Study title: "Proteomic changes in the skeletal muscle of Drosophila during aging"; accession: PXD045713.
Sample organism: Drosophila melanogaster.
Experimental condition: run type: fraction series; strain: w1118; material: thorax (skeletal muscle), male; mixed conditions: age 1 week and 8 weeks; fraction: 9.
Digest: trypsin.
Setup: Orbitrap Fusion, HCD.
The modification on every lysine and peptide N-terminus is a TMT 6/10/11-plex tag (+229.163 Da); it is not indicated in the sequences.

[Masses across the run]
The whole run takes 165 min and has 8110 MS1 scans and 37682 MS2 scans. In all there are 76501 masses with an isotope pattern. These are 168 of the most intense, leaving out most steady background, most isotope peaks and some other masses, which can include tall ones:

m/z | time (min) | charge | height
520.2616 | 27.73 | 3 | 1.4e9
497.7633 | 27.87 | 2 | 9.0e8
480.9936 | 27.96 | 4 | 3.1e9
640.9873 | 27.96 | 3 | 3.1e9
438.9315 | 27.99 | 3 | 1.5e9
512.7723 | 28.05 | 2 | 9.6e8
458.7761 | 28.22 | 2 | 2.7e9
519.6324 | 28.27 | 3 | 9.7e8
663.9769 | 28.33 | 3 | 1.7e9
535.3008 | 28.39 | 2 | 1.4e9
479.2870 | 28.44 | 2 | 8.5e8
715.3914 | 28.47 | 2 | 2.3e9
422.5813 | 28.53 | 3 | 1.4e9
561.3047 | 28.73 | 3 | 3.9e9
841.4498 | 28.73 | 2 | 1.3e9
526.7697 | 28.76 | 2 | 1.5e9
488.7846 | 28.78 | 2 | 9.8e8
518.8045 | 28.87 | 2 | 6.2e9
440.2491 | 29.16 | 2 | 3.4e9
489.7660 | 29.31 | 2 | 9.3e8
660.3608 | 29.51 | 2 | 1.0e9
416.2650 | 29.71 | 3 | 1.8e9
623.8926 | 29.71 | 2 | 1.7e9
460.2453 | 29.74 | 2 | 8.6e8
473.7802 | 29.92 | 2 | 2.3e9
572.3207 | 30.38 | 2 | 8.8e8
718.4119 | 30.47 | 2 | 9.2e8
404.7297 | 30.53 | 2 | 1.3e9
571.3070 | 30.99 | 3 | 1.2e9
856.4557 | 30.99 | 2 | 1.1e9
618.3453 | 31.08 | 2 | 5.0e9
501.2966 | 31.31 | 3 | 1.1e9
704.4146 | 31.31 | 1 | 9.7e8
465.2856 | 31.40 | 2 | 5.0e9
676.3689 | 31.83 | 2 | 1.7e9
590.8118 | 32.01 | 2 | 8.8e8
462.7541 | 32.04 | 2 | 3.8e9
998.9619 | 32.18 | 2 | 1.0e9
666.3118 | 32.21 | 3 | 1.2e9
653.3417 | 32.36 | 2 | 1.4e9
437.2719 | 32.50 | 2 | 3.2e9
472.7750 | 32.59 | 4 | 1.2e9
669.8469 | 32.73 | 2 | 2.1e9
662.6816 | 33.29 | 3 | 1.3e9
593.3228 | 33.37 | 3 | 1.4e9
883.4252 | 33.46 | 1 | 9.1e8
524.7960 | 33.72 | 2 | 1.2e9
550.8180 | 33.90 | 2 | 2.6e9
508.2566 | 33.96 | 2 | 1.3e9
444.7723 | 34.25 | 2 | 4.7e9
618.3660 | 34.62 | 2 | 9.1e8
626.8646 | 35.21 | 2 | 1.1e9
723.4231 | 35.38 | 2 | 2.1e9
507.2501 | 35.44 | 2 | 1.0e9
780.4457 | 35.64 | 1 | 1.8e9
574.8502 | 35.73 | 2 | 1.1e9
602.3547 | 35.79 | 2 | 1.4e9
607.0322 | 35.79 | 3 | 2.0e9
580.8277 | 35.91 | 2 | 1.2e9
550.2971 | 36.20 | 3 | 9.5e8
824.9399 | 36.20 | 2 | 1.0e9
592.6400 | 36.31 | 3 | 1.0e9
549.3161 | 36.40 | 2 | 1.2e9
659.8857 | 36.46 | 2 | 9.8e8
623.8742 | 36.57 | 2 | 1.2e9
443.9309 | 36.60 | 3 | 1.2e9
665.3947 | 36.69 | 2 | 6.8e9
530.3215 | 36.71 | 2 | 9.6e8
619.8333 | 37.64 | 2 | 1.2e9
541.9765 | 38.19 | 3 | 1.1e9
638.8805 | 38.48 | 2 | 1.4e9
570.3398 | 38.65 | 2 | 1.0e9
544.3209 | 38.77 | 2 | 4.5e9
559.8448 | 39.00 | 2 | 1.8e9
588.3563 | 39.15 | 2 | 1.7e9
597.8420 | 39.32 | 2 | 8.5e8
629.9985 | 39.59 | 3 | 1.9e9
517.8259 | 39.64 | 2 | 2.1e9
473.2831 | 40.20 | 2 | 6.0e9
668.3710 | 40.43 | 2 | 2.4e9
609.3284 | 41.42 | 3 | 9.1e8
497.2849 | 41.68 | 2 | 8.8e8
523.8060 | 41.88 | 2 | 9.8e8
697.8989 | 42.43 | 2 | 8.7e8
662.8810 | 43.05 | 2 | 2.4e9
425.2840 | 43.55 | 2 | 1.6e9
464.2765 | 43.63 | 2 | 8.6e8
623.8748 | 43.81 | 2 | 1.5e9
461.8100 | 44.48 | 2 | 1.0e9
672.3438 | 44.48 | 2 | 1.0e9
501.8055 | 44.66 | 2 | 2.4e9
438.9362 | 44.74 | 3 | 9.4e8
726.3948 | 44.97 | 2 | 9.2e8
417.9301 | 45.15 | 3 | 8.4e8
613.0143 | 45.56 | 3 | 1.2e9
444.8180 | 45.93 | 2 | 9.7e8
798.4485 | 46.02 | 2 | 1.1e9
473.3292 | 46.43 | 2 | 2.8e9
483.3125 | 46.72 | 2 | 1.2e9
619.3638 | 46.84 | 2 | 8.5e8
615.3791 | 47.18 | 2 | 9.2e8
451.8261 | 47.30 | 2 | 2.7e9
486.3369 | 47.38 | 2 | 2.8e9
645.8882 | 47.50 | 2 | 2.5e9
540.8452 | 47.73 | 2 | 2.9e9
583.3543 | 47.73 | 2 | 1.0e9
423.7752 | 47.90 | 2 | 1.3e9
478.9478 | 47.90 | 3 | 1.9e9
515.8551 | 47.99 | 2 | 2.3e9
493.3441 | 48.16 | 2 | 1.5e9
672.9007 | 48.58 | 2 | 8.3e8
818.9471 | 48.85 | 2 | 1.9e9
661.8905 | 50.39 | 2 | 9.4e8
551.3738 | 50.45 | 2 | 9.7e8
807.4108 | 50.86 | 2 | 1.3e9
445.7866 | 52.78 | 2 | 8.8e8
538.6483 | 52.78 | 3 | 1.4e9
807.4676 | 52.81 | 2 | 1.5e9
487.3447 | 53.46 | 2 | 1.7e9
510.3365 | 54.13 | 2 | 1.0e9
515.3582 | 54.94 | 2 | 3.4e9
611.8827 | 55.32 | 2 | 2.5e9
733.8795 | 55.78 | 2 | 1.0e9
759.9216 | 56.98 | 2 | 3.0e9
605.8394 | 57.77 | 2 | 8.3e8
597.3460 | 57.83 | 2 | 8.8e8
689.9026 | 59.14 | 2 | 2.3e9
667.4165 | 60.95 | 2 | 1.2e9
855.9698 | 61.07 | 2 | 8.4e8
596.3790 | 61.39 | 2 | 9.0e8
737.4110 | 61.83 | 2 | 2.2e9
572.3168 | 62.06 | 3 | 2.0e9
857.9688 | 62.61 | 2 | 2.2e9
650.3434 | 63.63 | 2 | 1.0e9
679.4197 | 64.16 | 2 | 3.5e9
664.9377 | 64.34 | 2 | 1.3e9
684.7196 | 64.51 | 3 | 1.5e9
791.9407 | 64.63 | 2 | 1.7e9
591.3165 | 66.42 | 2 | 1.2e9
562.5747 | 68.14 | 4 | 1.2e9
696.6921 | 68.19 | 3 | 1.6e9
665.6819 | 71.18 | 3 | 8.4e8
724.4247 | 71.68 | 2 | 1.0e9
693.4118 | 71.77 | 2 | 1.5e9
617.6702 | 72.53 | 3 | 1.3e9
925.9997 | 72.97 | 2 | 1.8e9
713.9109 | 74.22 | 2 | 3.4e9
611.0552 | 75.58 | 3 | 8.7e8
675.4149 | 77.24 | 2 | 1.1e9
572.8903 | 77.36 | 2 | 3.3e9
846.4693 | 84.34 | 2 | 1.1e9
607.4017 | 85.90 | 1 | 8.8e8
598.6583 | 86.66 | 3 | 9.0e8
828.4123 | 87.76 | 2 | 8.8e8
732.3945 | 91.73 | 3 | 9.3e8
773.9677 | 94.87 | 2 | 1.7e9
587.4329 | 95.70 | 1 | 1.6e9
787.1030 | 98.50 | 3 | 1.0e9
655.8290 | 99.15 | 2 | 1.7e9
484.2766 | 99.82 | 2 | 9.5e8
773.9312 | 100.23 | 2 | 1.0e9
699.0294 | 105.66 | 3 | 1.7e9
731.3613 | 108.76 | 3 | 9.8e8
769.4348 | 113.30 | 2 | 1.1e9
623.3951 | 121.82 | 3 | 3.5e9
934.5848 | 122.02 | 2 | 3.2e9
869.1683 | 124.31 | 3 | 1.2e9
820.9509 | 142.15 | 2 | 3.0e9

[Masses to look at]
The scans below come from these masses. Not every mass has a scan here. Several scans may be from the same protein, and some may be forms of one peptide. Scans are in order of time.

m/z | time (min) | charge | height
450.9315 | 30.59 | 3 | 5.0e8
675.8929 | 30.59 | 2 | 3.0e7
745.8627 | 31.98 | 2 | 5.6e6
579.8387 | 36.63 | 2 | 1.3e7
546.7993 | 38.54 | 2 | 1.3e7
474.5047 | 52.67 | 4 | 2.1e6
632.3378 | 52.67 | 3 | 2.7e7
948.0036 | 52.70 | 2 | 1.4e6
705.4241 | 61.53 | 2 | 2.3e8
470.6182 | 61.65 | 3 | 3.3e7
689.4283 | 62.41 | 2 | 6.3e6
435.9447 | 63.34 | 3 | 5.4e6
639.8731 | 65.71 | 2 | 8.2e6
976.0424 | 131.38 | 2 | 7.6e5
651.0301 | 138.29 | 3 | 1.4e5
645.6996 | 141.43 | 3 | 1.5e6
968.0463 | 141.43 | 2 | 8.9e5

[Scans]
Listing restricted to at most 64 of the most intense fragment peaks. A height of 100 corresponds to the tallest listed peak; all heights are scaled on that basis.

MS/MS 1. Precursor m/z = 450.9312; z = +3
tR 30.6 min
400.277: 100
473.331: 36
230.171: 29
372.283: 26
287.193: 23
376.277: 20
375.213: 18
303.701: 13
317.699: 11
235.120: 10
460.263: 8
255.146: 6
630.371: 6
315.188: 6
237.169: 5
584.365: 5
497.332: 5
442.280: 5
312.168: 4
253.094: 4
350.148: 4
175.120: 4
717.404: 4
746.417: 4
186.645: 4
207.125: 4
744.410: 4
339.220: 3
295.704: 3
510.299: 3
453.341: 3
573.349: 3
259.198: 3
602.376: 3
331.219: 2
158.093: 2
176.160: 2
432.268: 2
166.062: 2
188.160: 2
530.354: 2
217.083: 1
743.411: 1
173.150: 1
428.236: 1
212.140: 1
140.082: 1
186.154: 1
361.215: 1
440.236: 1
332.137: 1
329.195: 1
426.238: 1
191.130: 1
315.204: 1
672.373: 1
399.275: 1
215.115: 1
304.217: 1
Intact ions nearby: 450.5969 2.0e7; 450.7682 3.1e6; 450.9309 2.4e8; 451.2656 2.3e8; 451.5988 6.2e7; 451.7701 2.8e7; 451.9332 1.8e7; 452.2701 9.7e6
Fragment matches: 207.125 internal PH-CO, 230.171 whole tag, 235.120 internal PH, 237.169 y2(2+), 253.094 internal HD, 259.198 a1, 287.193 b1, 317.699 b4(2+), 350.148 internal PHD, 372.283 a2, 375.213 b5(2+), 376.277 y1, 400.277 b2, 473.331 y2, 497.332 b3, 584.365 y3-H2O, 602.376 y3, 717.404 y4
Proposed peptides:
- GIPHDEPK: 99%
Source protein: Probable cytochrome P450 6a20 (Cyp6a20, Q9V773)

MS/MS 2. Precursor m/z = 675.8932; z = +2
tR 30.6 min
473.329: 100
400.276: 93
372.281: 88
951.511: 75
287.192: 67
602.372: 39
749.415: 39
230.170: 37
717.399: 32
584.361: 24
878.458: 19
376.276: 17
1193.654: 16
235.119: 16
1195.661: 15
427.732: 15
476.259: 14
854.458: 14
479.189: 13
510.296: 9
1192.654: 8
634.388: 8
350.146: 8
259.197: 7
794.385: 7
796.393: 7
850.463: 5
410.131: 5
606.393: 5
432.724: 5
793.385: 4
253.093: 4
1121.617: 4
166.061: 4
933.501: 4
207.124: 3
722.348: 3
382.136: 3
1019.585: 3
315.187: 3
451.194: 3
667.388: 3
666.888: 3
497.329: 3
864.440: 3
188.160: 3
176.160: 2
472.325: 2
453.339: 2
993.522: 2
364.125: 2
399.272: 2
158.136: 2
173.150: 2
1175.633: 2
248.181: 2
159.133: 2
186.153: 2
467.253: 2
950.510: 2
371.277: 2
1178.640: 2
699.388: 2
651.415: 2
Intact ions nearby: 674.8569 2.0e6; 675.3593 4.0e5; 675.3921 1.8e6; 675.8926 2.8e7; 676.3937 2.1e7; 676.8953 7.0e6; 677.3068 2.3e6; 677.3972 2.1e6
Same neutral mass as scan 1, in a different charge state and at about the same time. Shared peaks include scan 1's b1, b2, b3, y1, y2, y3 and y4.
Fragment matches: 207.124 internal PH-CO, 230.170 whole tag, 235.119 internal PH, 253.093 internal HD, 259.197 a1, 287.192 b1, 350.146 internal PHD, 364.125 internal HDE-H2O, 372.281 a2, 376.276 y1, 382.136 internal HDE, 400.276 b2, 427.732 y5(2+), 467.253 y6-H2O(2+), 473.329 y2, 476.259 y6(2+), 479.189 internal PHDE, 497.329 b3, 584.361 y3-H2O, 602.372 y3, 606.393 a4, 634.388 b4, 666.888 precursor-H2O(2+), 667.388 precursor-H2O(2+) isotope, 699.388 y4-H2O, 717.399 y4, 749.415 b5, 850.463 a6, 854.458 y5, 878.458 b6, 933.501 y6-H2O, 951.511 y6
Proposed peptides:
- GIPHDEPK: 99%
Source protein: Probable cytochrome P450 6a20 (Cyp6a20, Q9V773)

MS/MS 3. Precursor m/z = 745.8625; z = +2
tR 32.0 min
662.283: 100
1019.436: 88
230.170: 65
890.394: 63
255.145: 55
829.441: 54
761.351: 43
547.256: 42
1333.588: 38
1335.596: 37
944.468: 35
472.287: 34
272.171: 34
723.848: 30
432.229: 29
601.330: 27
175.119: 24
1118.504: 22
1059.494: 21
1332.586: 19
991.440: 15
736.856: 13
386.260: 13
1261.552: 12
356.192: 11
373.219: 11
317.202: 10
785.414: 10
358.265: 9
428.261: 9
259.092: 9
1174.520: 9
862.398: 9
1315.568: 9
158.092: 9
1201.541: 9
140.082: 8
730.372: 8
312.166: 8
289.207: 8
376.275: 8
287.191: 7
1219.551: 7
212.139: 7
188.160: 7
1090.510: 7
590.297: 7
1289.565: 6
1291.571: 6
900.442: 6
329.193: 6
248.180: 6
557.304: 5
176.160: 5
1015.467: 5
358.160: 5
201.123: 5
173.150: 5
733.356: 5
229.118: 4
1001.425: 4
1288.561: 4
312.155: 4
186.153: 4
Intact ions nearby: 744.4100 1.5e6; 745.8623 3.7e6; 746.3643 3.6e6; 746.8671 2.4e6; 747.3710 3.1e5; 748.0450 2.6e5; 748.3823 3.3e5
Fragment matches: 158.092 y1-NH3, 175.119 y1, 201.123 internal VT, 229.118 internal VE, 230.170 whole tag, 255.145 y2-NH3, 259.092 internal EE, 272.171 y2, 289.207 a1, 317.202 b1, 356.192 y3-NH3, 358.160 internal VEE, 373.219 y3, 432.229 b2, 472.287 y4, 547.256 b3, 601.330 y5, 662.283 b4, 730.372 y6, 733.356 a5, 736.856 precursor-H2O(2+), 761.351 b5, 829.441 y7, 862.398 a6, 890.394 b6, 944.468 y8, 991.440 a7, 1001.425 b7-H2O, 1019.436 b7, 1059.494 y9, 1090.510 a8, 1118.504 b8, 1174.520 y10, 1201.541 b9-H2O, 1219.551 b9
Proposed peptides:
- SDDDVEEVTPR: 99%
Source protein: DNA topoisomerase 2 (Top2, P15348)

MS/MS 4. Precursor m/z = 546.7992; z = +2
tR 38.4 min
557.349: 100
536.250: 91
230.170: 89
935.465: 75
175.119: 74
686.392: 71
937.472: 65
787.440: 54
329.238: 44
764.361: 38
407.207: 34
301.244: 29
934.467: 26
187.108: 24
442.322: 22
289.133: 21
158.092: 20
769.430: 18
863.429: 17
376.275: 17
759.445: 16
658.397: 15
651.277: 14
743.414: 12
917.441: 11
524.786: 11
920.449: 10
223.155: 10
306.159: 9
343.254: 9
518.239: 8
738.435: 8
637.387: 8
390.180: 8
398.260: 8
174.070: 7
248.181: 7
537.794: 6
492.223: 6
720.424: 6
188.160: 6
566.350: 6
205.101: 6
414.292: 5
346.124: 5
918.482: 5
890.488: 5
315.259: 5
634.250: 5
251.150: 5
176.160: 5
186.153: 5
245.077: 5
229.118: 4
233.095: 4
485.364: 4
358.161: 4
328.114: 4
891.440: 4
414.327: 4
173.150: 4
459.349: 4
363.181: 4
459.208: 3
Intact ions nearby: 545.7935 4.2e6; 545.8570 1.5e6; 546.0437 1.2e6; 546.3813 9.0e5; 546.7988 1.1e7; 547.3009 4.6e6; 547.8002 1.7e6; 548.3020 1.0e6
Fragment matches: 158.092 y1-NH3, 175.119 y1, 205.101 internal TM-CO, 229.118 internal ID, 230.170 whole tag, 233.095 internal TM, 245.077 internal DE, 289.133 y2-NH3, 301.244 a1, 306.159 y2, 328.114 internal DET-H2O, 329.238 b1, 346.124 internal DET, 358.161 internal IDE, 390.180 y3-NH3, 407.207 y3, 414.327 a2, 442.322 b2, 459.208 internal IDET, 518.239 y4-H2O, 536.250 y4, 537.794 precursor-H2O(2+), 557.349 b3, 634.250 y5-NH3, 651.277 y5, 658.397 a4, 686.392 b4, 759.445 a5, 764.361 y6, 769.430 b5-H2O, 787.440 b5, 890.488 a6, 918.482 b6
Proposed peptides:
- VIDETMR: 99%
Source protein: Probable cytochrome P450 6a20 (Cyp6a20, Q9V773)

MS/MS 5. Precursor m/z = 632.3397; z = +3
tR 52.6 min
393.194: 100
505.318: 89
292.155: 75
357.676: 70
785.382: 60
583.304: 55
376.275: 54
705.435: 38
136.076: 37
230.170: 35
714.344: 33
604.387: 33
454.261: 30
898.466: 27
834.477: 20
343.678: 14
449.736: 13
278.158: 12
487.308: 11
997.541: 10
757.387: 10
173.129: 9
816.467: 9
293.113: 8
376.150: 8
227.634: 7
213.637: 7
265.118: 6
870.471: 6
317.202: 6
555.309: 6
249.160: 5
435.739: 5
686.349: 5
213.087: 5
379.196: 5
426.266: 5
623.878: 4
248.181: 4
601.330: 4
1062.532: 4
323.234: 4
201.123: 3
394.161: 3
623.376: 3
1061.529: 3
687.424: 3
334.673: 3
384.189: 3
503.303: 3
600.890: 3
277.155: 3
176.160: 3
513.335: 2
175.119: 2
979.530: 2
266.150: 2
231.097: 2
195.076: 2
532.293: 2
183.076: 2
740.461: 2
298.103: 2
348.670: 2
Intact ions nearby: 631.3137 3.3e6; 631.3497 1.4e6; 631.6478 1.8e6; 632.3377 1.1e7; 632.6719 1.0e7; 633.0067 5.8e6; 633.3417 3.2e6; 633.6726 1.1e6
Fragment matches: 136.076 Imm-Y, 173.129 internal TV-CO, 201.123 internal TV, 213.087 internal ET-H2O, 227.634 b2(2+), 230.170 whole tag, 231.097 internal ET, 249.160 internal LY-CO, 265.118 internal YE-CO, 277.155 internal LY, 292.155 b3(2+), 293.113 internal YE, 317.202 b1, 348.670 b4-H2O(2+), 357.676 b4(2+), 376.150 internal YET-H2O, 376.275 y1, 384.189 b5-H2O(2+), 393.194 b5(2+), 394.161 internal YET, 426.266 a2, 449.736 b6(2+), 454.261 b2, 487.308 y2-H2O, 505.318 y2, 555.309 a3, 583.304 b3, 604.387 y3, 686.349 a4, 687.424 y4-H2O, 705.435 y4, 714.344 b4, 757.387 a5, 785.382 b5, 816.467 y5-H2O, 834.477 y5, 870.471 a6, 898.466 b6, 979.530 y6-H2O, 997.541 y6, 1061.529 b7, 1062.532 b7 isotope
Proposed peptides:
- SHEMALYETVEK: 99%
Source protein: Inorganic pyrophosphatase (Nurf-38, O77460)

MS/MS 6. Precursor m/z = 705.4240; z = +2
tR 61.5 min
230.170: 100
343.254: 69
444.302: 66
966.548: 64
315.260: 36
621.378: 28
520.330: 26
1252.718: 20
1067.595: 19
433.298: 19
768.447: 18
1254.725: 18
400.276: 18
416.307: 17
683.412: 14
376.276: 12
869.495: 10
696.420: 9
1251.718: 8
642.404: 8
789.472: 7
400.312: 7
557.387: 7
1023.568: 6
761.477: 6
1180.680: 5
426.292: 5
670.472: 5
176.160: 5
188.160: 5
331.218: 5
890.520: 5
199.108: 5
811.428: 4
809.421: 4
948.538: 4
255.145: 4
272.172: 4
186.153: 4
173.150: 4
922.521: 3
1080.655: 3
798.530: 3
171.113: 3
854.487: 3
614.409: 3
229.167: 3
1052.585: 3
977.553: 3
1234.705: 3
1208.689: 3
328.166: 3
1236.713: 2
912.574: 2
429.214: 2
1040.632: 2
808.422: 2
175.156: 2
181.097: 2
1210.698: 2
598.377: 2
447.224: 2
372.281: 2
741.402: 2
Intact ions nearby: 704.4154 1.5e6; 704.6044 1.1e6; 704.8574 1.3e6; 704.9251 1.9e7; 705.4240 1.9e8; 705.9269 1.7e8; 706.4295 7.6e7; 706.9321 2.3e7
Fragment matches: 171.113 internal TP-CO, 181.097 internal TP-H2O, 199.108 internal TP, 230.170 whole tag, 315.260 a1, 343.254 b1, 376.276 y1, 416.307 a2, 426.292 b2-H2O, 433.298 y2, 444.302 b2, 447.224 internal TPTF, 520.330 y3, 614.409 a4, 621.378 y4, 642.404 b4, 696.420 precursor-H2O(2+), 761.477 a5, 768.447 y5, 789.472 b5, 869.495 y6, 890.520 b6, 948.538 y7-H2O, 966.548 y7, 977.553 b7, 1067.595 y8
Proposed peptides:
- LTPTFTSGK: 99%
Source protein: Probable cytochrome P450 6a20 (Cyp6a20, Q9V773) (or a close relative)

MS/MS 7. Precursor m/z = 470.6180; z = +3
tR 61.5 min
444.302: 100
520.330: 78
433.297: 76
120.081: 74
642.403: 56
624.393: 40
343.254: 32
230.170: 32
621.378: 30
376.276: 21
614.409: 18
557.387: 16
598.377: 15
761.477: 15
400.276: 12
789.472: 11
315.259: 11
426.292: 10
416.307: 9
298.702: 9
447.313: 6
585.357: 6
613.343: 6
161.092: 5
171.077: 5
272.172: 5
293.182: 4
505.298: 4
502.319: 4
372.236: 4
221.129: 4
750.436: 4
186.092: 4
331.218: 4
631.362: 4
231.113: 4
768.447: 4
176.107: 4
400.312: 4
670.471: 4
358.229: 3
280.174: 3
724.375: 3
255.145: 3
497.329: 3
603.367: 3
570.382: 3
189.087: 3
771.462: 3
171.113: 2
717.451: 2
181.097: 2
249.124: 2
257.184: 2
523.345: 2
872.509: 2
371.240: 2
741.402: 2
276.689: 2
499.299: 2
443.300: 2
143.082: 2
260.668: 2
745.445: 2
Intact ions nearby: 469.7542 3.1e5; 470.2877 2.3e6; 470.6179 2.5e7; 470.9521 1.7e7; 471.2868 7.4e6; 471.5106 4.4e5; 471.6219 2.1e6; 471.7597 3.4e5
Same neutral mass as scan 6, in a different charge state and at about the same time. Shared peaks include that scan's b2, b4, b5, y1, y2, y3, y4 and y5.
Fragment matches: 120.081 Imm-F, 161.092 internal TS-CO, 171.077 internal TS-H2O, 189.087 internal TS, 221.129 internal TF-CO, 230.170 whole tag, 231.113 internal TF-H2O, 249.124 internal TF, 260.668 y3(2+), 315.259 a1, 343.254 b1, 376.276 y1, 416.307 a2, 426.292 b2-H2O, 433.297 y2, 444.302 b2, 502.319 y3-H2O, 520.330 y3, 523.345 b3-H2O, 603.367 y4-H2O, 614.409 a4, 621.378 y4, 624.393 b4-H2O, 642.403 b4, 750.436 y5-H2O, 761.477 a5, 768.447 y5, 771.462 b5-H2O, 789.472 b5, 872.509 b6-H2O
Proposed peptides:
- LTPTFTSGK: 99%
Source protein: Probable cytochrome P450 6a20 (Cyp6a20, Q9V773) (or a close relative)

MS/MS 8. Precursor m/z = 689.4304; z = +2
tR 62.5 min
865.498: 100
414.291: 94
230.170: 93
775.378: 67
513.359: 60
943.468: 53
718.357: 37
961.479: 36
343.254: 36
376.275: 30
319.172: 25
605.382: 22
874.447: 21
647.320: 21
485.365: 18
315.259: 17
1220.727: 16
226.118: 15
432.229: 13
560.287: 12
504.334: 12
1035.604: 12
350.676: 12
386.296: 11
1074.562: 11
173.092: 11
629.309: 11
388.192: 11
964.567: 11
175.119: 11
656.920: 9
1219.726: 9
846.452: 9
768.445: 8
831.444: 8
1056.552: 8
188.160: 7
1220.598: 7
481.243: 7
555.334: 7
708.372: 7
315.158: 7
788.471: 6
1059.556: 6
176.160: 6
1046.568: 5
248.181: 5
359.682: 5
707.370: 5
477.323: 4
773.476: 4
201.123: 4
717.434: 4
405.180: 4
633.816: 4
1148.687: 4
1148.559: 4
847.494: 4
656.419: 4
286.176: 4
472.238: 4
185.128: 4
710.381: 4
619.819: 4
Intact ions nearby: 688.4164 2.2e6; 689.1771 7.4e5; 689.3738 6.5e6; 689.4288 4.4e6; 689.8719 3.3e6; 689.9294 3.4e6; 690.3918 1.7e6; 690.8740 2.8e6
Fragment matches: 230.170 whole tag, 315.259 a1, 343.254 b1, 376.275 y1, 386.296 a2, 414.291 b2, 485.365 a3, 504.334 y2, 513.359 b3, 605.382 y3, 768.445 y4, 773.476 b5, 847.494 y5-H2O, 865.498 y5, 964.567 y6, 1035.604 y7
Proposed peptides:
- LAVPYTQK: 99%
Source protein: Phospholipid-transporting ATPase (CG6263, Q9VK06)

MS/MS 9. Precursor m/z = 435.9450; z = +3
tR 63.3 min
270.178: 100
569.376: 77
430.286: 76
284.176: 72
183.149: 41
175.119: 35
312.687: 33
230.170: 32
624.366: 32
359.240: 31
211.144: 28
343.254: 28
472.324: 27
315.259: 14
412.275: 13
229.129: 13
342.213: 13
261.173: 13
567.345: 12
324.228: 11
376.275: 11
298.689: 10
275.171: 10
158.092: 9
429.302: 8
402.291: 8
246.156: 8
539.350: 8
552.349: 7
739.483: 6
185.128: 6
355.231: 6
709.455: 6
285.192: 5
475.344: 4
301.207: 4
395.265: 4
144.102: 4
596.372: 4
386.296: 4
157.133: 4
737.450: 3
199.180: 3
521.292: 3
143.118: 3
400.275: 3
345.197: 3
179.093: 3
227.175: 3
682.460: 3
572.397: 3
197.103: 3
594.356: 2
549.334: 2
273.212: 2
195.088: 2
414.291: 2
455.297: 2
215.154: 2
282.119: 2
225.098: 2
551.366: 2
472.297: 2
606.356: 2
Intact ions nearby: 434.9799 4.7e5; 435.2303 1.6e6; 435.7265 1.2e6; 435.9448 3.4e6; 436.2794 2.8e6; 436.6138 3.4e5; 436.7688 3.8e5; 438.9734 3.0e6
Fragment matches: 157.133 internal LA-CO, 158.092 y1-NH3, 175.119 y1, 183.149 internal LP-CO, 185.128 internal LA, 195.088 internal HG, 197.103 internal SH-CO, 199.180 internal IL-CO, 211.144 internal LP, 225.098 internal SH, 227.175 internal IL, 229.129 y2-NH3, 230.170 whole tag, 246.156 y2, 275.171 b3-H2O(2+), 282.119 internal SHG, 284.176 b3(2+), 285.192 y5(2+), 312.687 b4(2+), 315.259 a1, 324.228 internal LPI, 342.213 y3-NH3, 343.254 b1, 359.240 y3, 395.265 internal PILA, 402.291 a2, 412.275 b2-H2O, 430.286 b2, 455.297 y4-NH3, 472.324 y4, 539.350 a3, 549.334 b3-H2O, 552.349 y5-NH3, 567.345 b3, 569.376 y5, 596.372 a4, 606.356 b4-H2O, 624.366 b4, 682.460 y6, 709.455 a5, 737.450 b5, 739.483 y7
Proposed peptides:
- ISHGLPILAR: 99%
Source protein: Importin subunit alpha (Kap-alpha1, O76521)

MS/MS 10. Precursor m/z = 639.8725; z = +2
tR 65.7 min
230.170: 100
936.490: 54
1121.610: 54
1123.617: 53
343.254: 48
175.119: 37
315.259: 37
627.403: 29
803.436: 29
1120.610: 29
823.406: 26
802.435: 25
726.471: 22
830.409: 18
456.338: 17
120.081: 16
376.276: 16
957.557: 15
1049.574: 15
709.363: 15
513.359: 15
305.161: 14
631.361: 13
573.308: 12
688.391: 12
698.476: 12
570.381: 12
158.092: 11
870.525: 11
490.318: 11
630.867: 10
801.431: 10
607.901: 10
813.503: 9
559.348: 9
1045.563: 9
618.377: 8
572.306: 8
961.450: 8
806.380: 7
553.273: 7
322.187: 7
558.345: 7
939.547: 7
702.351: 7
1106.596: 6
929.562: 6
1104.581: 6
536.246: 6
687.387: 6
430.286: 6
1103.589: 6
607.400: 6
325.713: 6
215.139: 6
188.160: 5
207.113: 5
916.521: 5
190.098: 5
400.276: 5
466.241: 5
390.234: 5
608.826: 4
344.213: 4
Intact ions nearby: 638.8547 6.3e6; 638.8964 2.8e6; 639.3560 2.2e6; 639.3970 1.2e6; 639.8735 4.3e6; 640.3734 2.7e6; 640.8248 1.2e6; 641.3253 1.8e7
Fragment matches: 120.081 Imm-F, 158.092 y1-NH3, 175.119 y1, 230.170 whole tag, 305.161 y2-NH3, 315.259 a1, 322.187 y2, 343.254 b1, 456.338 b2, 466.241 y4, 536.246 y5-NH3, 553.273 y5, 570.381 b3, 627.403 b4, 630.867 precursor-H2O(2+), 631.361 precursor-NH3(2+), 698.476 a5, 709.363 y7, 726.471 b5, 806.380 y8-NH3, 813.503 b6, 823.406 y8, 870.525 b7, 929.562 a8, 936.490 y9, 939.547 b8-H2O, 957.557 b8
Proposed peptides:
- ILNGVSGSFR: 99%
Source protein: RE70153p (CG7346, Q8SXX6)
Probable co-eluting peptide: EVDEQMLNIQNK [z=3] - 376.276 y1, 490.318 y2, 573.308 b3, 618.377 y3, 702.351 b4, 830.409 b5, 961.450 b6

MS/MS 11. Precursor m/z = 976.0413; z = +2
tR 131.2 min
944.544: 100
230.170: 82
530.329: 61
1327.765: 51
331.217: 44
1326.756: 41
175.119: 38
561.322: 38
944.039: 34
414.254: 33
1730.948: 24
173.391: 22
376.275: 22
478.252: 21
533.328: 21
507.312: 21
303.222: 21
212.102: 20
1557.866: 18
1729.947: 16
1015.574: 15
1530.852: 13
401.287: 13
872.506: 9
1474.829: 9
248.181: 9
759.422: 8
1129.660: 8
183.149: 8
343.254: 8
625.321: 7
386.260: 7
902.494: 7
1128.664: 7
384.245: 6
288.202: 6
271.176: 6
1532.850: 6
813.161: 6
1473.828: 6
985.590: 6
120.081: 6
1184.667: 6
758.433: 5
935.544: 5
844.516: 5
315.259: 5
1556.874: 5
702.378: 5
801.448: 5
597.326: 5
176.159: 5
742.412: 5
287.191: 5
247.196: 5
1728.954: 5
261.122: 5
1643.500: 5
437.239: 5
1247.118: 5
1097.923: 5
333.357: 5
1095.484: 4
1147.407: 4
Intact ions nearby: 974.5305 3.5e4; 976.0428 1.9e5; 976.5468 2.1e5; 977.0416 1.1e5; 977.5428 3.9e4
Fragment matches: 120.081 Imm-F, 175.119 y1, 230.170 whole tag, 271.176 y2-NH3, 288.202 y2, 303.222 a1, 331.217 b1, 401.287 y3, 414.254 b2-CH4SO, 478.252 b2, 530.329 y4, 561.322 b3-CH4SO, 597.326 a3, 625.321 b3, 702.378 y6, 759.422 b5-CH4SO, 801.448 y7, 872.506 b6-CH4SO, 902.494 y8, 944.039 precursor-CH4SO(2+), 985.590 b7-CH4SO, 1015.574 y9, 1128.664 y10, 1129.660 y10 isotope, 1326.756 y12, 1327.765 y12 isotope, 1473.828 y13, 1474.829 y13 isotope, 1556.874 y14-CH4SO
Proposed peptides:
- TM[+15.9949]FPTILTVGDELIR: 99%
Source protein: Probable cytochrome P450 6a20 (Cyp6a20, Q9V773)

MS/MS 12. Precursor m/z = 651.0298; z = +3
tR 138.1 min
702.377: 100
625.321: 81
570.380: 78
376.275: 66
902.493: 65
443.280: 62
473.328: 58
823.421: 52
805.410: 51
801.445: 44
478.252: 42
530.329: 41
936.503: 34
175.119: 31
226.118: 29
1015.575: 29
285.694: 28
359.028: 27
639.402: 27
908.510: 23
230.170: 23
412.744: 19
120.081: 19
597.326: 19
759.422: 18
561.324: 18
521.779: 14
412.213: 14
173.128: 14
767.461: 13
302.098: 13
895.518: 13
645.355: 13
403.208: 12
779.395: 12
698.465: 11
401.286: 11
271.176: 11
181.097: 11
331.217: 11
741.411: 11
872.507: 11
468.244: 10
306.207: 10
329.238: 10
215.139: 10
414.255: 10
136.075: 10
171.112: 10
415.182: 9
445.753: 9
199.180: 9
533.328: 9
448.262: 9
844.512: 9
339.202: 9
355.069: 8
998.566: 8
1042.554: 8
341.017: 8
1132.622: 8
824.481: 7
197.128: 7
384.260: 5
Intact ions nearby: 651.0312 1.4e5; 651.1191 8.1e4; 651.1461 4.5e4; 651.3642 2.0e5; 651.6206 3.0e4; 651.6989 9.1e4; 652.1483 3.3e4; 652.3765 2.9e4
Same neutral mass as scan 11, at another charge, but 7 min later. The peaks in common include scan 11's b3, y1, y3, y4, y6, y7, y8 and y9.
Fragment matches: 120.081 Imm-F, 175.119 y1, 197.128 internal TI-H2O, 215.139 internal TI, 230.170 whole tag, 271.176 y2-NH3, 302.098 internal GDE, 331.217 b1, 384.260 y3-NH3, 401.286 y3, 414.255 b2-CH4SO, 415.182 internal GDEL, 478.252 b2, 530.329 y4, 561.324 b3-CH4SO, 597.326 a3, 625.321 b3, 645.355 y5, 702.377 y6, 759.422 b5-CH4SO, 801.445 y7, 805.410 b5-H2O, 823.421 b5, 872.507 b6-CH4SO, 902.493 y8, 908.510 a6, 936.503 b6, 1015.575 y9, 1132.622 b8-H2O
Proposed peptides:
- TM[+15.9949]FPTILTVGDELIR: 99%
Source protein: Probable cytochrome P450 6a20 (Cyp6a20, Q9V773)

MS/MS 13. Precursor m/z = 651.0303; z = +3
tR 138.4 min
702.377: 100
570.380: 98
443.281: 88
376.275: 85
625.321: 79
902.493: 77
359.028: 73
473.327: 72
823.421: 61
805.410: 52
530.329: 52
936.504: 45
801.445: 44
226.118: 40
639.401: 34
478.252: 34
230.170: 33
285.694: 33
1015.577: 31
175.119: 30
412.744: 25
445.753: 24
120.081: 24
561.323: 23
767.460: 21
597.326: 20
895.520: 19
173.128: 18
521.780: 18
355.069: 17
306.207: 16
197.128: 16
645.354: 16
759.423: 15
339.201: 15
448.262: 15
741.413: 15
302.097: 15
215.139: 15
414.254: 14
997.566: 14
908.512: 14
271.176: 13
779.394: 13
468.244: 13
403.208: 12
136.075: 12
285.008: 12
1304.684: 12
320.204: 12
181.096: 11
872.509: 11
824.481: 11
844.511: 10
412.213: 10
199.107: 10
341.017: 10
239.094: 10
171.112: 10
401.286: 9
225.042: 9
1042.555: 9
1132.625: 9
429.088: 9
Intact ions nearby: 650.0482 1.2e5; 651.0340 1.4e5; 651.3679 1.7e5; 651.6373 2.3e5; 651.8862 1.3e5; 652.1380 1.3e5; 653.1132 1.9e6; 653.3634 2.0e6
Same neutral mass as scan 11, in a different charge state, but 7 min later. Shared peaks include that scan's b3, y1, y3, y4, y6, y7, y8 and y9.
Fragment matches: 120.081 Imm-F, 175.119 y1, 230.170 whole tag, 271.176 y2-NH3, 302.097 internal GDE, 401.286 y3, 414.254 b2-CH4SO, 478.252 b2, 530.329 y4, 561.323 b3-CH4SO, 597.326 a3, 625.321 b3, 645.354 y5, 702.377 y6, 759.423 b5-CH4SO, 801.445 y7, 805.410 b5-H2O, 823.421 b5, 872.509 b6-CH4SO, 902.493 y8, 908.512 a6, 936.504 b6, 997.566 y9-H2O, 1015.577 y9, 1132.625 b8-H2O
Proposed peptides:
- TM[+15.9949]FPTILTVGDELIR: 99%
Source protein: Probable cytochrome P450 6a20 (Cyp6a20, Q9V773)

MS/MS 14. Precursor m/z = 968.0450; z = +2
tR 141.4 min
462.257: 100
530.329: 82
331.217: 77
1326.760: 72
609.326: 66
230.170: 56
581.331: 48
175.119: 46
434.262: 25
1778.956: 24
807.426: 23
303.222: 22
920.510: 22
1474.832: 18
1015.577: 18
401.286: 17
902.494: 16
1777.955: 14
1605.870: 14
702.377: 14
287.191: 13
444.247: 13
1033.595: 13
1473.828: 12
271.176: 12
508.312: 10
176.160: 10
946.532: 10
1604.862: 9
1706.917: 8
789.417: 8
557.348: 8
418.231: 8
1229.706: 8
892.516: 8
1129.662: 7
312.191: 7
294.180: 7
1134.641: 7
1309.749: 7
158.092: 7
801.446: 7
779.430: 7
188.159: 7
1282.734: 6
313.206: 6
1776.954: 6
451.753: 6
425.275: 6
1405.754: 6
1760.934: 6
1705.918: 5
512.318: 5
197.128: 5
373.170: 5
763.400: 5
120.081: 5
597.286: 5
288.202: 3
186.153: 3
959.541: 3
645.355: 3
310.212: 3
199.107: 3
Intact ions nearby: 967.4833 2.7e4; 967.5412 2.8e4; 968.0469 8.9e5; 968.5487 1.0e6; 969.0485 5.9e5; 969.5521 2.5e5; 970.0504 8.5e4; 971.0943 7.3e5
Relative to scan 12, the neutral mass is about 15.99 Da lighter. Recurring here: that scan's y1, y3, y4, y5, y6, y7, y8 and y9. Shifted by that mass: that scan's b2 to 462.257, b3 to 609.326, b5 to 807.426, b6 to 920.510.
Fragment matches: 120.081 Imm-F, 158.092 y1-NH3, 175.119 y1, 199.107 internal PT, 230.170 whole tag, 271.176 y2-NH3, 288.202 y2, 294.180 internal PTI-H2O, 303.222 a1, 312.191 internal PTI, 331.217 b1, 373.170 internal TVGD, 401.286 y3, 425.275 internal PTIL, 434.262 a2, 444.247 b2-H2O, 451.753 y8(2+), 462.257 b2, 512.318 y4-H2O, 530.329 y4, 581.331 a3, 609.326 b3, 645.355 y5, 702.377 y6, 779.430 a5, 789.417 b5-H2O, 801.446 y7, 807.426 b5, 892.516 a6, 902.494 y8, 920.510 b6, 1015.577 y9, 1033.595 b7, 1134.641 b8, 1229.706 y11, 1326.760 y12, 1405.754 b11, 1473.828 y13, 1474.832 y13 isotope, 1604.862 y14, 1605.870 y14 isotope
Proposed peptides:
- TMFPTILTVGDELIR: 99%
Source protein: Probable cytochrome P450 6a20 (Cyp6a20, Q9V773)

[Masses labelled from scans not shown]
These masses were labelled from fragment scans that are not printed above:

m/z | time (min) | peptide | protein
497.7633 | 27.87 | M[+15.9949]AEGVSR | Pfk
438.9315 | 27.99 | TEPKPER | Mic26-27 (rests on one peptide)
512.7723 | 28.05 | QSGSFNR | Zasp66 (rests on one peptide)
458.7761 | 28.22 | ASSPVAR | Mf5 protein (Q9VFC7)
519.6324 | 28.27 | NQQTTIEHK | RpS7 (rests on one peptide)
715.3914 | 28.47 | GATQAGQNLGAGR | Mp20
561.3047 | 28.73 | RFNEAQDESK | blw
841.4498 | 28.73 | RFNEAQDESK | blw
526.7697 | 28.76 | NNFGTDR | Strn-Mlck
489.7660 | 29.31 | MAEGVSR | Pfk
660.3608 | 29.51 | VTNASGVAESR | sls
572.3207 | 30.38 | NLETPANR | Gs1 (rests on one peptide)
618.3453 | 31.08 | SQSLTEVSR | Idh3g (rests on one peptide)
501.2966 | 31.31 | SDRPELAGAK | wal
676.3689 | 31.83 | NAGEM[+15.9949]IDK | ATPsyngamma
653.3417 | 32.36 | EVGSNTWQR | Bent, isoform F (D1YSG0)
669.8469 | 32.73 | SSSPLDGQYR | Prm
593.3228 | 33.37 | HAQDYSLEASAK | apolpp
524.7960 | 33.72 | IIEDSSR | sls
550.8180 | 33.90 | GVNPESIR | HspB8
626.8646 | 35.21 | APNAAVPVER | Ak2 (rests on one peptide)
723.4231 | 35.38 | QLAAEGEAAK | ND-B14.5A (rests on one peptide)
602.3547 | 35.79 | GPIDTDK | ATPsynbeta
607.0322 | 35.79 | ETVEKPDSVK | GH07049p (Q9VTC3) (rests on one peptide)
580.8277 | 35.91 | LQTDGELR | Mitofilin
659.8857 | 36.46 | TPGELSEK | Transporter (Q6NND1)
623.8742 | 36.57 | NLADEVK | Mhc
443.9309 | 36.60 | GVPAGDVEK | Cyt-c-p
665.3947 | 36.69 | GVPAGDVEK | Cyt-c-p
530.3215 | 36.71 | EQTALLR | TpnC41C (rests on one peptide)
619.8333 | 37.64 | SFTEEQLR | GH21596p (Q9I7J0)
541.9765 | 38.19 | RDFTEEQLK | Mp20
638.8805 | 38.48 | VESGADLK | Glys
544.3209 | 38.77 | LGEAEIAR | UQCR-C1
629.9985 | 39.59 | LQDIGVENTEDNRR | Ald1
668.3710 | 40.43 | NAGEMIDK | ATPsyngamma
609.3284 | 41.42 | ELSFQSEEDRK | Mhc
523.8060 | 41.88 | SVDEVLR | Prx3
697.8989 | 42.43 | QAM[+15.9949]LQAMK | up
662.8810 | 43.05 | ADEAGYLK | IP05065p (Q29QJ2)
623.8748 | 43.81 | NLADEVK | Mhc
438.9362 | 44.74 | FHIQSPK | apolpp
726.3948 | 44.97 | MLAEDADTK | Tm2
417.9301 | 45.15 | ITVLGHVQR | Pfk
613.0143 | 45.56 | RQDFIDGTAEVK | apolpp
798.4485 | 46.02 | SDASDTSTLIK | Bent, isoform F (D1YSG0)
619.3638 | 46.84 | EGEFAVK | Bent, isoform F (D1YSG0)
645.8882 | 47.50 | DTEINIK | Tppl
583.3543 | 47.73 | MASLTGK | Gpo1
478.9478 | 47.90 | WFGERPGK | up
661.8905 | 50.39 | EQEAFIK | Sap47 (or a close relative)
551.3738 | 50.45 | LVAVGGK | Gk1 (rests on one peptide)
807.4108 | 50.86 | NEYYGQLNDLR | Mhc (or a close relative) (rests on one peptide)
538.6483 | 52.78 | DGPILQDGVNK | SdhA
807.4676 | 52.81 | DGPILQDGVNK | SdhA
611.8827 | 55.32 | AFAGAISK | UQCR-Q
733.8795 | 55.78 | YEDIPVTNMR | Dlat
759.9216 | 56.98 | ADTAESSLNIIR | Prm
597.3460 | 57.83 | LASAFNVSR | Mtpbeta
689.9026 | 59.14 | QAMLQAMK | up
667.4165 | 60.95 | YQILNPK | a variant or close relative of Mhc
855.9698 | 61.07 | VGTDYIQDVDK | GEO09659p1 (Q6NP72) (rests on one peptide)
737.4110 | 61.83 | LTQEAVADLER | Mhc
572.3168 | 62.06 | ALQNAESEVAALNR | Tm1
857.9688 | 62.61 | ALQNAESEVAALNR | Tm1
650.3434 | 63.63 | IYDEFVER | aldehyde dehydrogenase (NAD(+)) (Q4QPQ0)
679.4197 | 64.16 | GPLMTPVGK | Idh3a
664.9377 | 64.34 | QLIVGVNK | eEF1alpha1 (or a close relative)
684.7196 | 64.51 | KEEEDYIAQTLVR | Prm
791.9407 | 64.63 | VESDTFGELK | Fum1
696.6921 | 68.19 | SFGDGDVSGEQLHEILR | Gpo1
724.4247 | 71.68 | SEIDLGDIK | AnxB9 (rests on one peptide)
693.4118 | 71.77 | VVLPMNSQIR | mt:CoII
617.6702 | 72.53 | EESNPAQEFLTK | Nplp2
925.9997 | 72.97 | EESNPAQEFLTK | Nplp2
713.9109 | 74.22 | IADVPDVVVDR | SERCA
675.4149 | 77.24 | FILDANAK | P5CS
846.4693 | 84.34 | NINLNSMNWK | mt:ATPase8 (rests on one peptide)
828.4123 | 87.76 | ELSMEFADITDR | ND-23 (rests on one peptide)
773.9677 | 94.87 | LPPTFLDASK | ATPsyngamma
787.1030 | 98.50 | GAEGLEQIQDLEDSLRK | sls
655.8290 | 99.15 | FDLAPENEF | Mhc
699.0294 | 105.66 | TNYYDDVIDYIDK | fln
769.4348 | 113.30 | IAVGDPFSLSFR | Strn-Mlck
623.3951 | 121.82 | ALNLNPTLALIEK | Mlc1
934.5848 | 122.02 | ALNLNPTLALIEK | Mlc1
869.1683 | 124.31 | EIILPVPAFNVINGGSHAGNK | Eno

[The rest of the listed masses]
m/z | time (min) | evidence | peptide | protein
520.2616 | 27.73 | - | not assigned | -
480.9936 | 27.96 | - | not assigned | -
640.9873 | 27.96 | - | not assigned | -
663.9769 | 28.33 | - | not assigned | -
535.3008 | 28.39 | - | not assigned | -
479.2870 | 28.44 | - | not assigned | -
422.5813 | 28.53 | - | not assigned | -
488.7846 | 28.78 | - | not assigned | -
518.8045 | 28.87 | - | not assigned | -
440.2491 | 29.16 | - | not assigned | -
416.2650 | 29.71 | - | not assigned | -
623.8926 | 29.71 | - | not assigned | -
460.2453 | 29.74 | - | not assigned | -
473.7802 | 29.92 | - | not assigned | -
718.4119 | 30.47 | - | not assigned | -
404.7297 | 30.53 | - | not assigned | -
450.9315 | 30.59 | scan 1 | GIPHDEPK | Cyp6a20
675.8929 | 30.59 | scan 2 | GIPHDEPK | Cyp6a20
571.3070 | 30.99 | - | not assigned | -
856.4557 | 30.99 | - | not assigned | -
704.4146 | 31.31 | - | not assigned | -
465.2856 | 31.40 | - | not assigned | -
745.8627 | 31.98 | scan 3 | SDDDVEEVTPR | Top2
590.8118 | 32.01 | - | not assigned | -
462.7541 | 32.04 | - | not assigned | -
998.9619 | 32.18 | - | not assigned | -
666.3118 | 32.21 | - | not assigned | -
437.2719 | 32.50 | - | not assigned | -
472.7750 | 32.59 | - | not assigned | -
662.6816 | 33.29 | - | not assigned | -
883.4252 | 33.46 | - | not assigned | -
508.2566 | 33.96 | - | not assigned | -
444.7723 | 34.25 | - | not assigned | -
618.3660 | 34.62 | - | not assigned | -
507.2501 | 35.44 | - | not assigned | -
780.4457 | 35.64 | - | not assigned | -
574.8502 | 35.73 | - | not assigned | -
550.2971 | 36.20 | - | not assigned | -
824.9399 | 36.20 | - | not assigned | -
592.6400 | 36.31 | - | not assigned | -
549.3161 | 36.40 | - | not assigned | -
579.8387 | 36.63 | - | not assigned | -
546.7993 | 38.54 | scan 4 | VIDETMR | Cyp6a20
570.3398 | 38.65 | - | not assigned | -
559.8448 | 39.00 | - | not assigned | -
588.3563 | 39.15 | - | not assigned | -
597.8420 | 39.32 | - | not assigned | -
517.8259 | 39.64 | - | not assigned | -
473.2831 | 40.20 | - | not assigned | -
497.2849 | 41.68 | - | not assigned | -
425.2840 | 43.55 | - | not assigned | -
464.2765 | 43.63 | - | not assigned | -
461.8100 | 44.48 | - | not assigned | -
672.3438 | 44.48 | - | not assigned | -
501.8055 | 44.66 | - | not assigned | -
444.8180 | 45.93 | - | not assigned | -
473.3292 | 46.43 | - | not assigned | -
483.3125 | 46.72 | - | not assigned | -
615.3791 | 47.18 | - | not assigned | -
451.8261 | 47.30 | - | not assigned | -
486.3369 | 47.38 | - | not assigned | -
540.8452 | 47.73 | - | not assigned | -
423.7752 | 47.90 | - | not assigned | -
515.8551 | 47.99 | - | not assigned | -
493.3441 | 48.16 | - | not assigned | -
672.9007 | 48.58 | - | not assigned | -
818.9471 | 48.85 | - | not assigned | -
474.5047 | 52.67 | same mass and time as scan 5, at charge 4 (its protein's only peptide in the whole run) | SHEMALYETVEK | Nurf-38 (rests on one peptide)
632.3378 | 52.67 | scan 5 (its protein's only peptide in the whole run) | SHEMALYETVEK | Nurf-38 (rests on one peptide)
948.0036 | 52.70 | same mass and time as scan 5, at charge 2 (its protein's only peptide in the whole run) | SHEMALYETVEK | Nurf-38 (rests on one peptide)
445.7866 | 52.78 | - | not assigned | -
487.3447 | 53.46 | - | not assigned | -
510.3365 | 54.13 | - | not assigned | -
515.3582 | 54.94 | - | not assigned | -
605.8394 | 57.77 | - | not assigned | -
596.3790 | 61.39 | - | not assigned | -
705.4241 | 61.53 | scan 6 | LTPTFTSGK | Cyp6a20 (or a close relative)
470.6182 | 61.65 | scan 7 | LTPTFTSGK | Cyp6a20 (or a close relative)
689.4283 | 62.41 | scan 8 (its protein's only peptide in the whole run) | LAVPYTQK | Phospholipid-transporting ATPase (Q9VK06) (rests on one peptide)
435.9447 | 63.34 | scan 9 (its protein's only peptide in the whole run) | ISHGLPILAR | Kap-alpha1 (rests on one peptide)
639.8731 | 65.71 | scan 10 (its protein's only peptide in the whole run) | ILNGVSGSFR | RE70153p (Q8SXX6) (rests on one peptide)
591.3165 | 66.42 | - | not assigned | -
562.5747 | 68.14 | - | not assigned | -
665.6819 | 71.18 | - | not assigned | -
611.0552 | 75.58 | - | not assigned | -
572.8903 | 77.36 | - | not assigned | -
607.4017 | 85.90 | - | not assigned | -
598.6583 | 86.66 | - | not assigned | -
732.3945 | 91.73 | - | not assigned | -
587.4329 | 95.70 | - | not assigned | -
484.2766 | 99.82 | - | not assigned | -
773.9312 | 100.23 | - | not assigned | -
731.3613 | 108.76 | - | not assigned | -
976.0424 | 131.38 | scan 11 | TM[+15.9949]FPTILTVGDELIR | Cyp6a20
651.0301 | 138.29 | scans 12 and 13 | TM[+15.9949]FPTILTVGDELIR | Cyp6a20
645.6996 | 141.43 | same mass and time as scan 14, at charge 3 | TMFPTILTVGDELIR | Cyp6a20
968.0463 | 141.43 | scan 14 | TMFPTILTVGDELIR | Cyp6a20
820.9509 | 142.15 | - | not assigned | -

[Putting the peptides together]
- Scans 1, 2, 4, 6, 7, 11, 12, 13 and 14: 4 peptides of Probable cytochrome P450 6a20 (Cyp6a20, Q9V773). These scans cover residues 30-37, 134-142, 145-159 and 360-366 of its 501 residues. 1 of the peptides could also come from a close relative.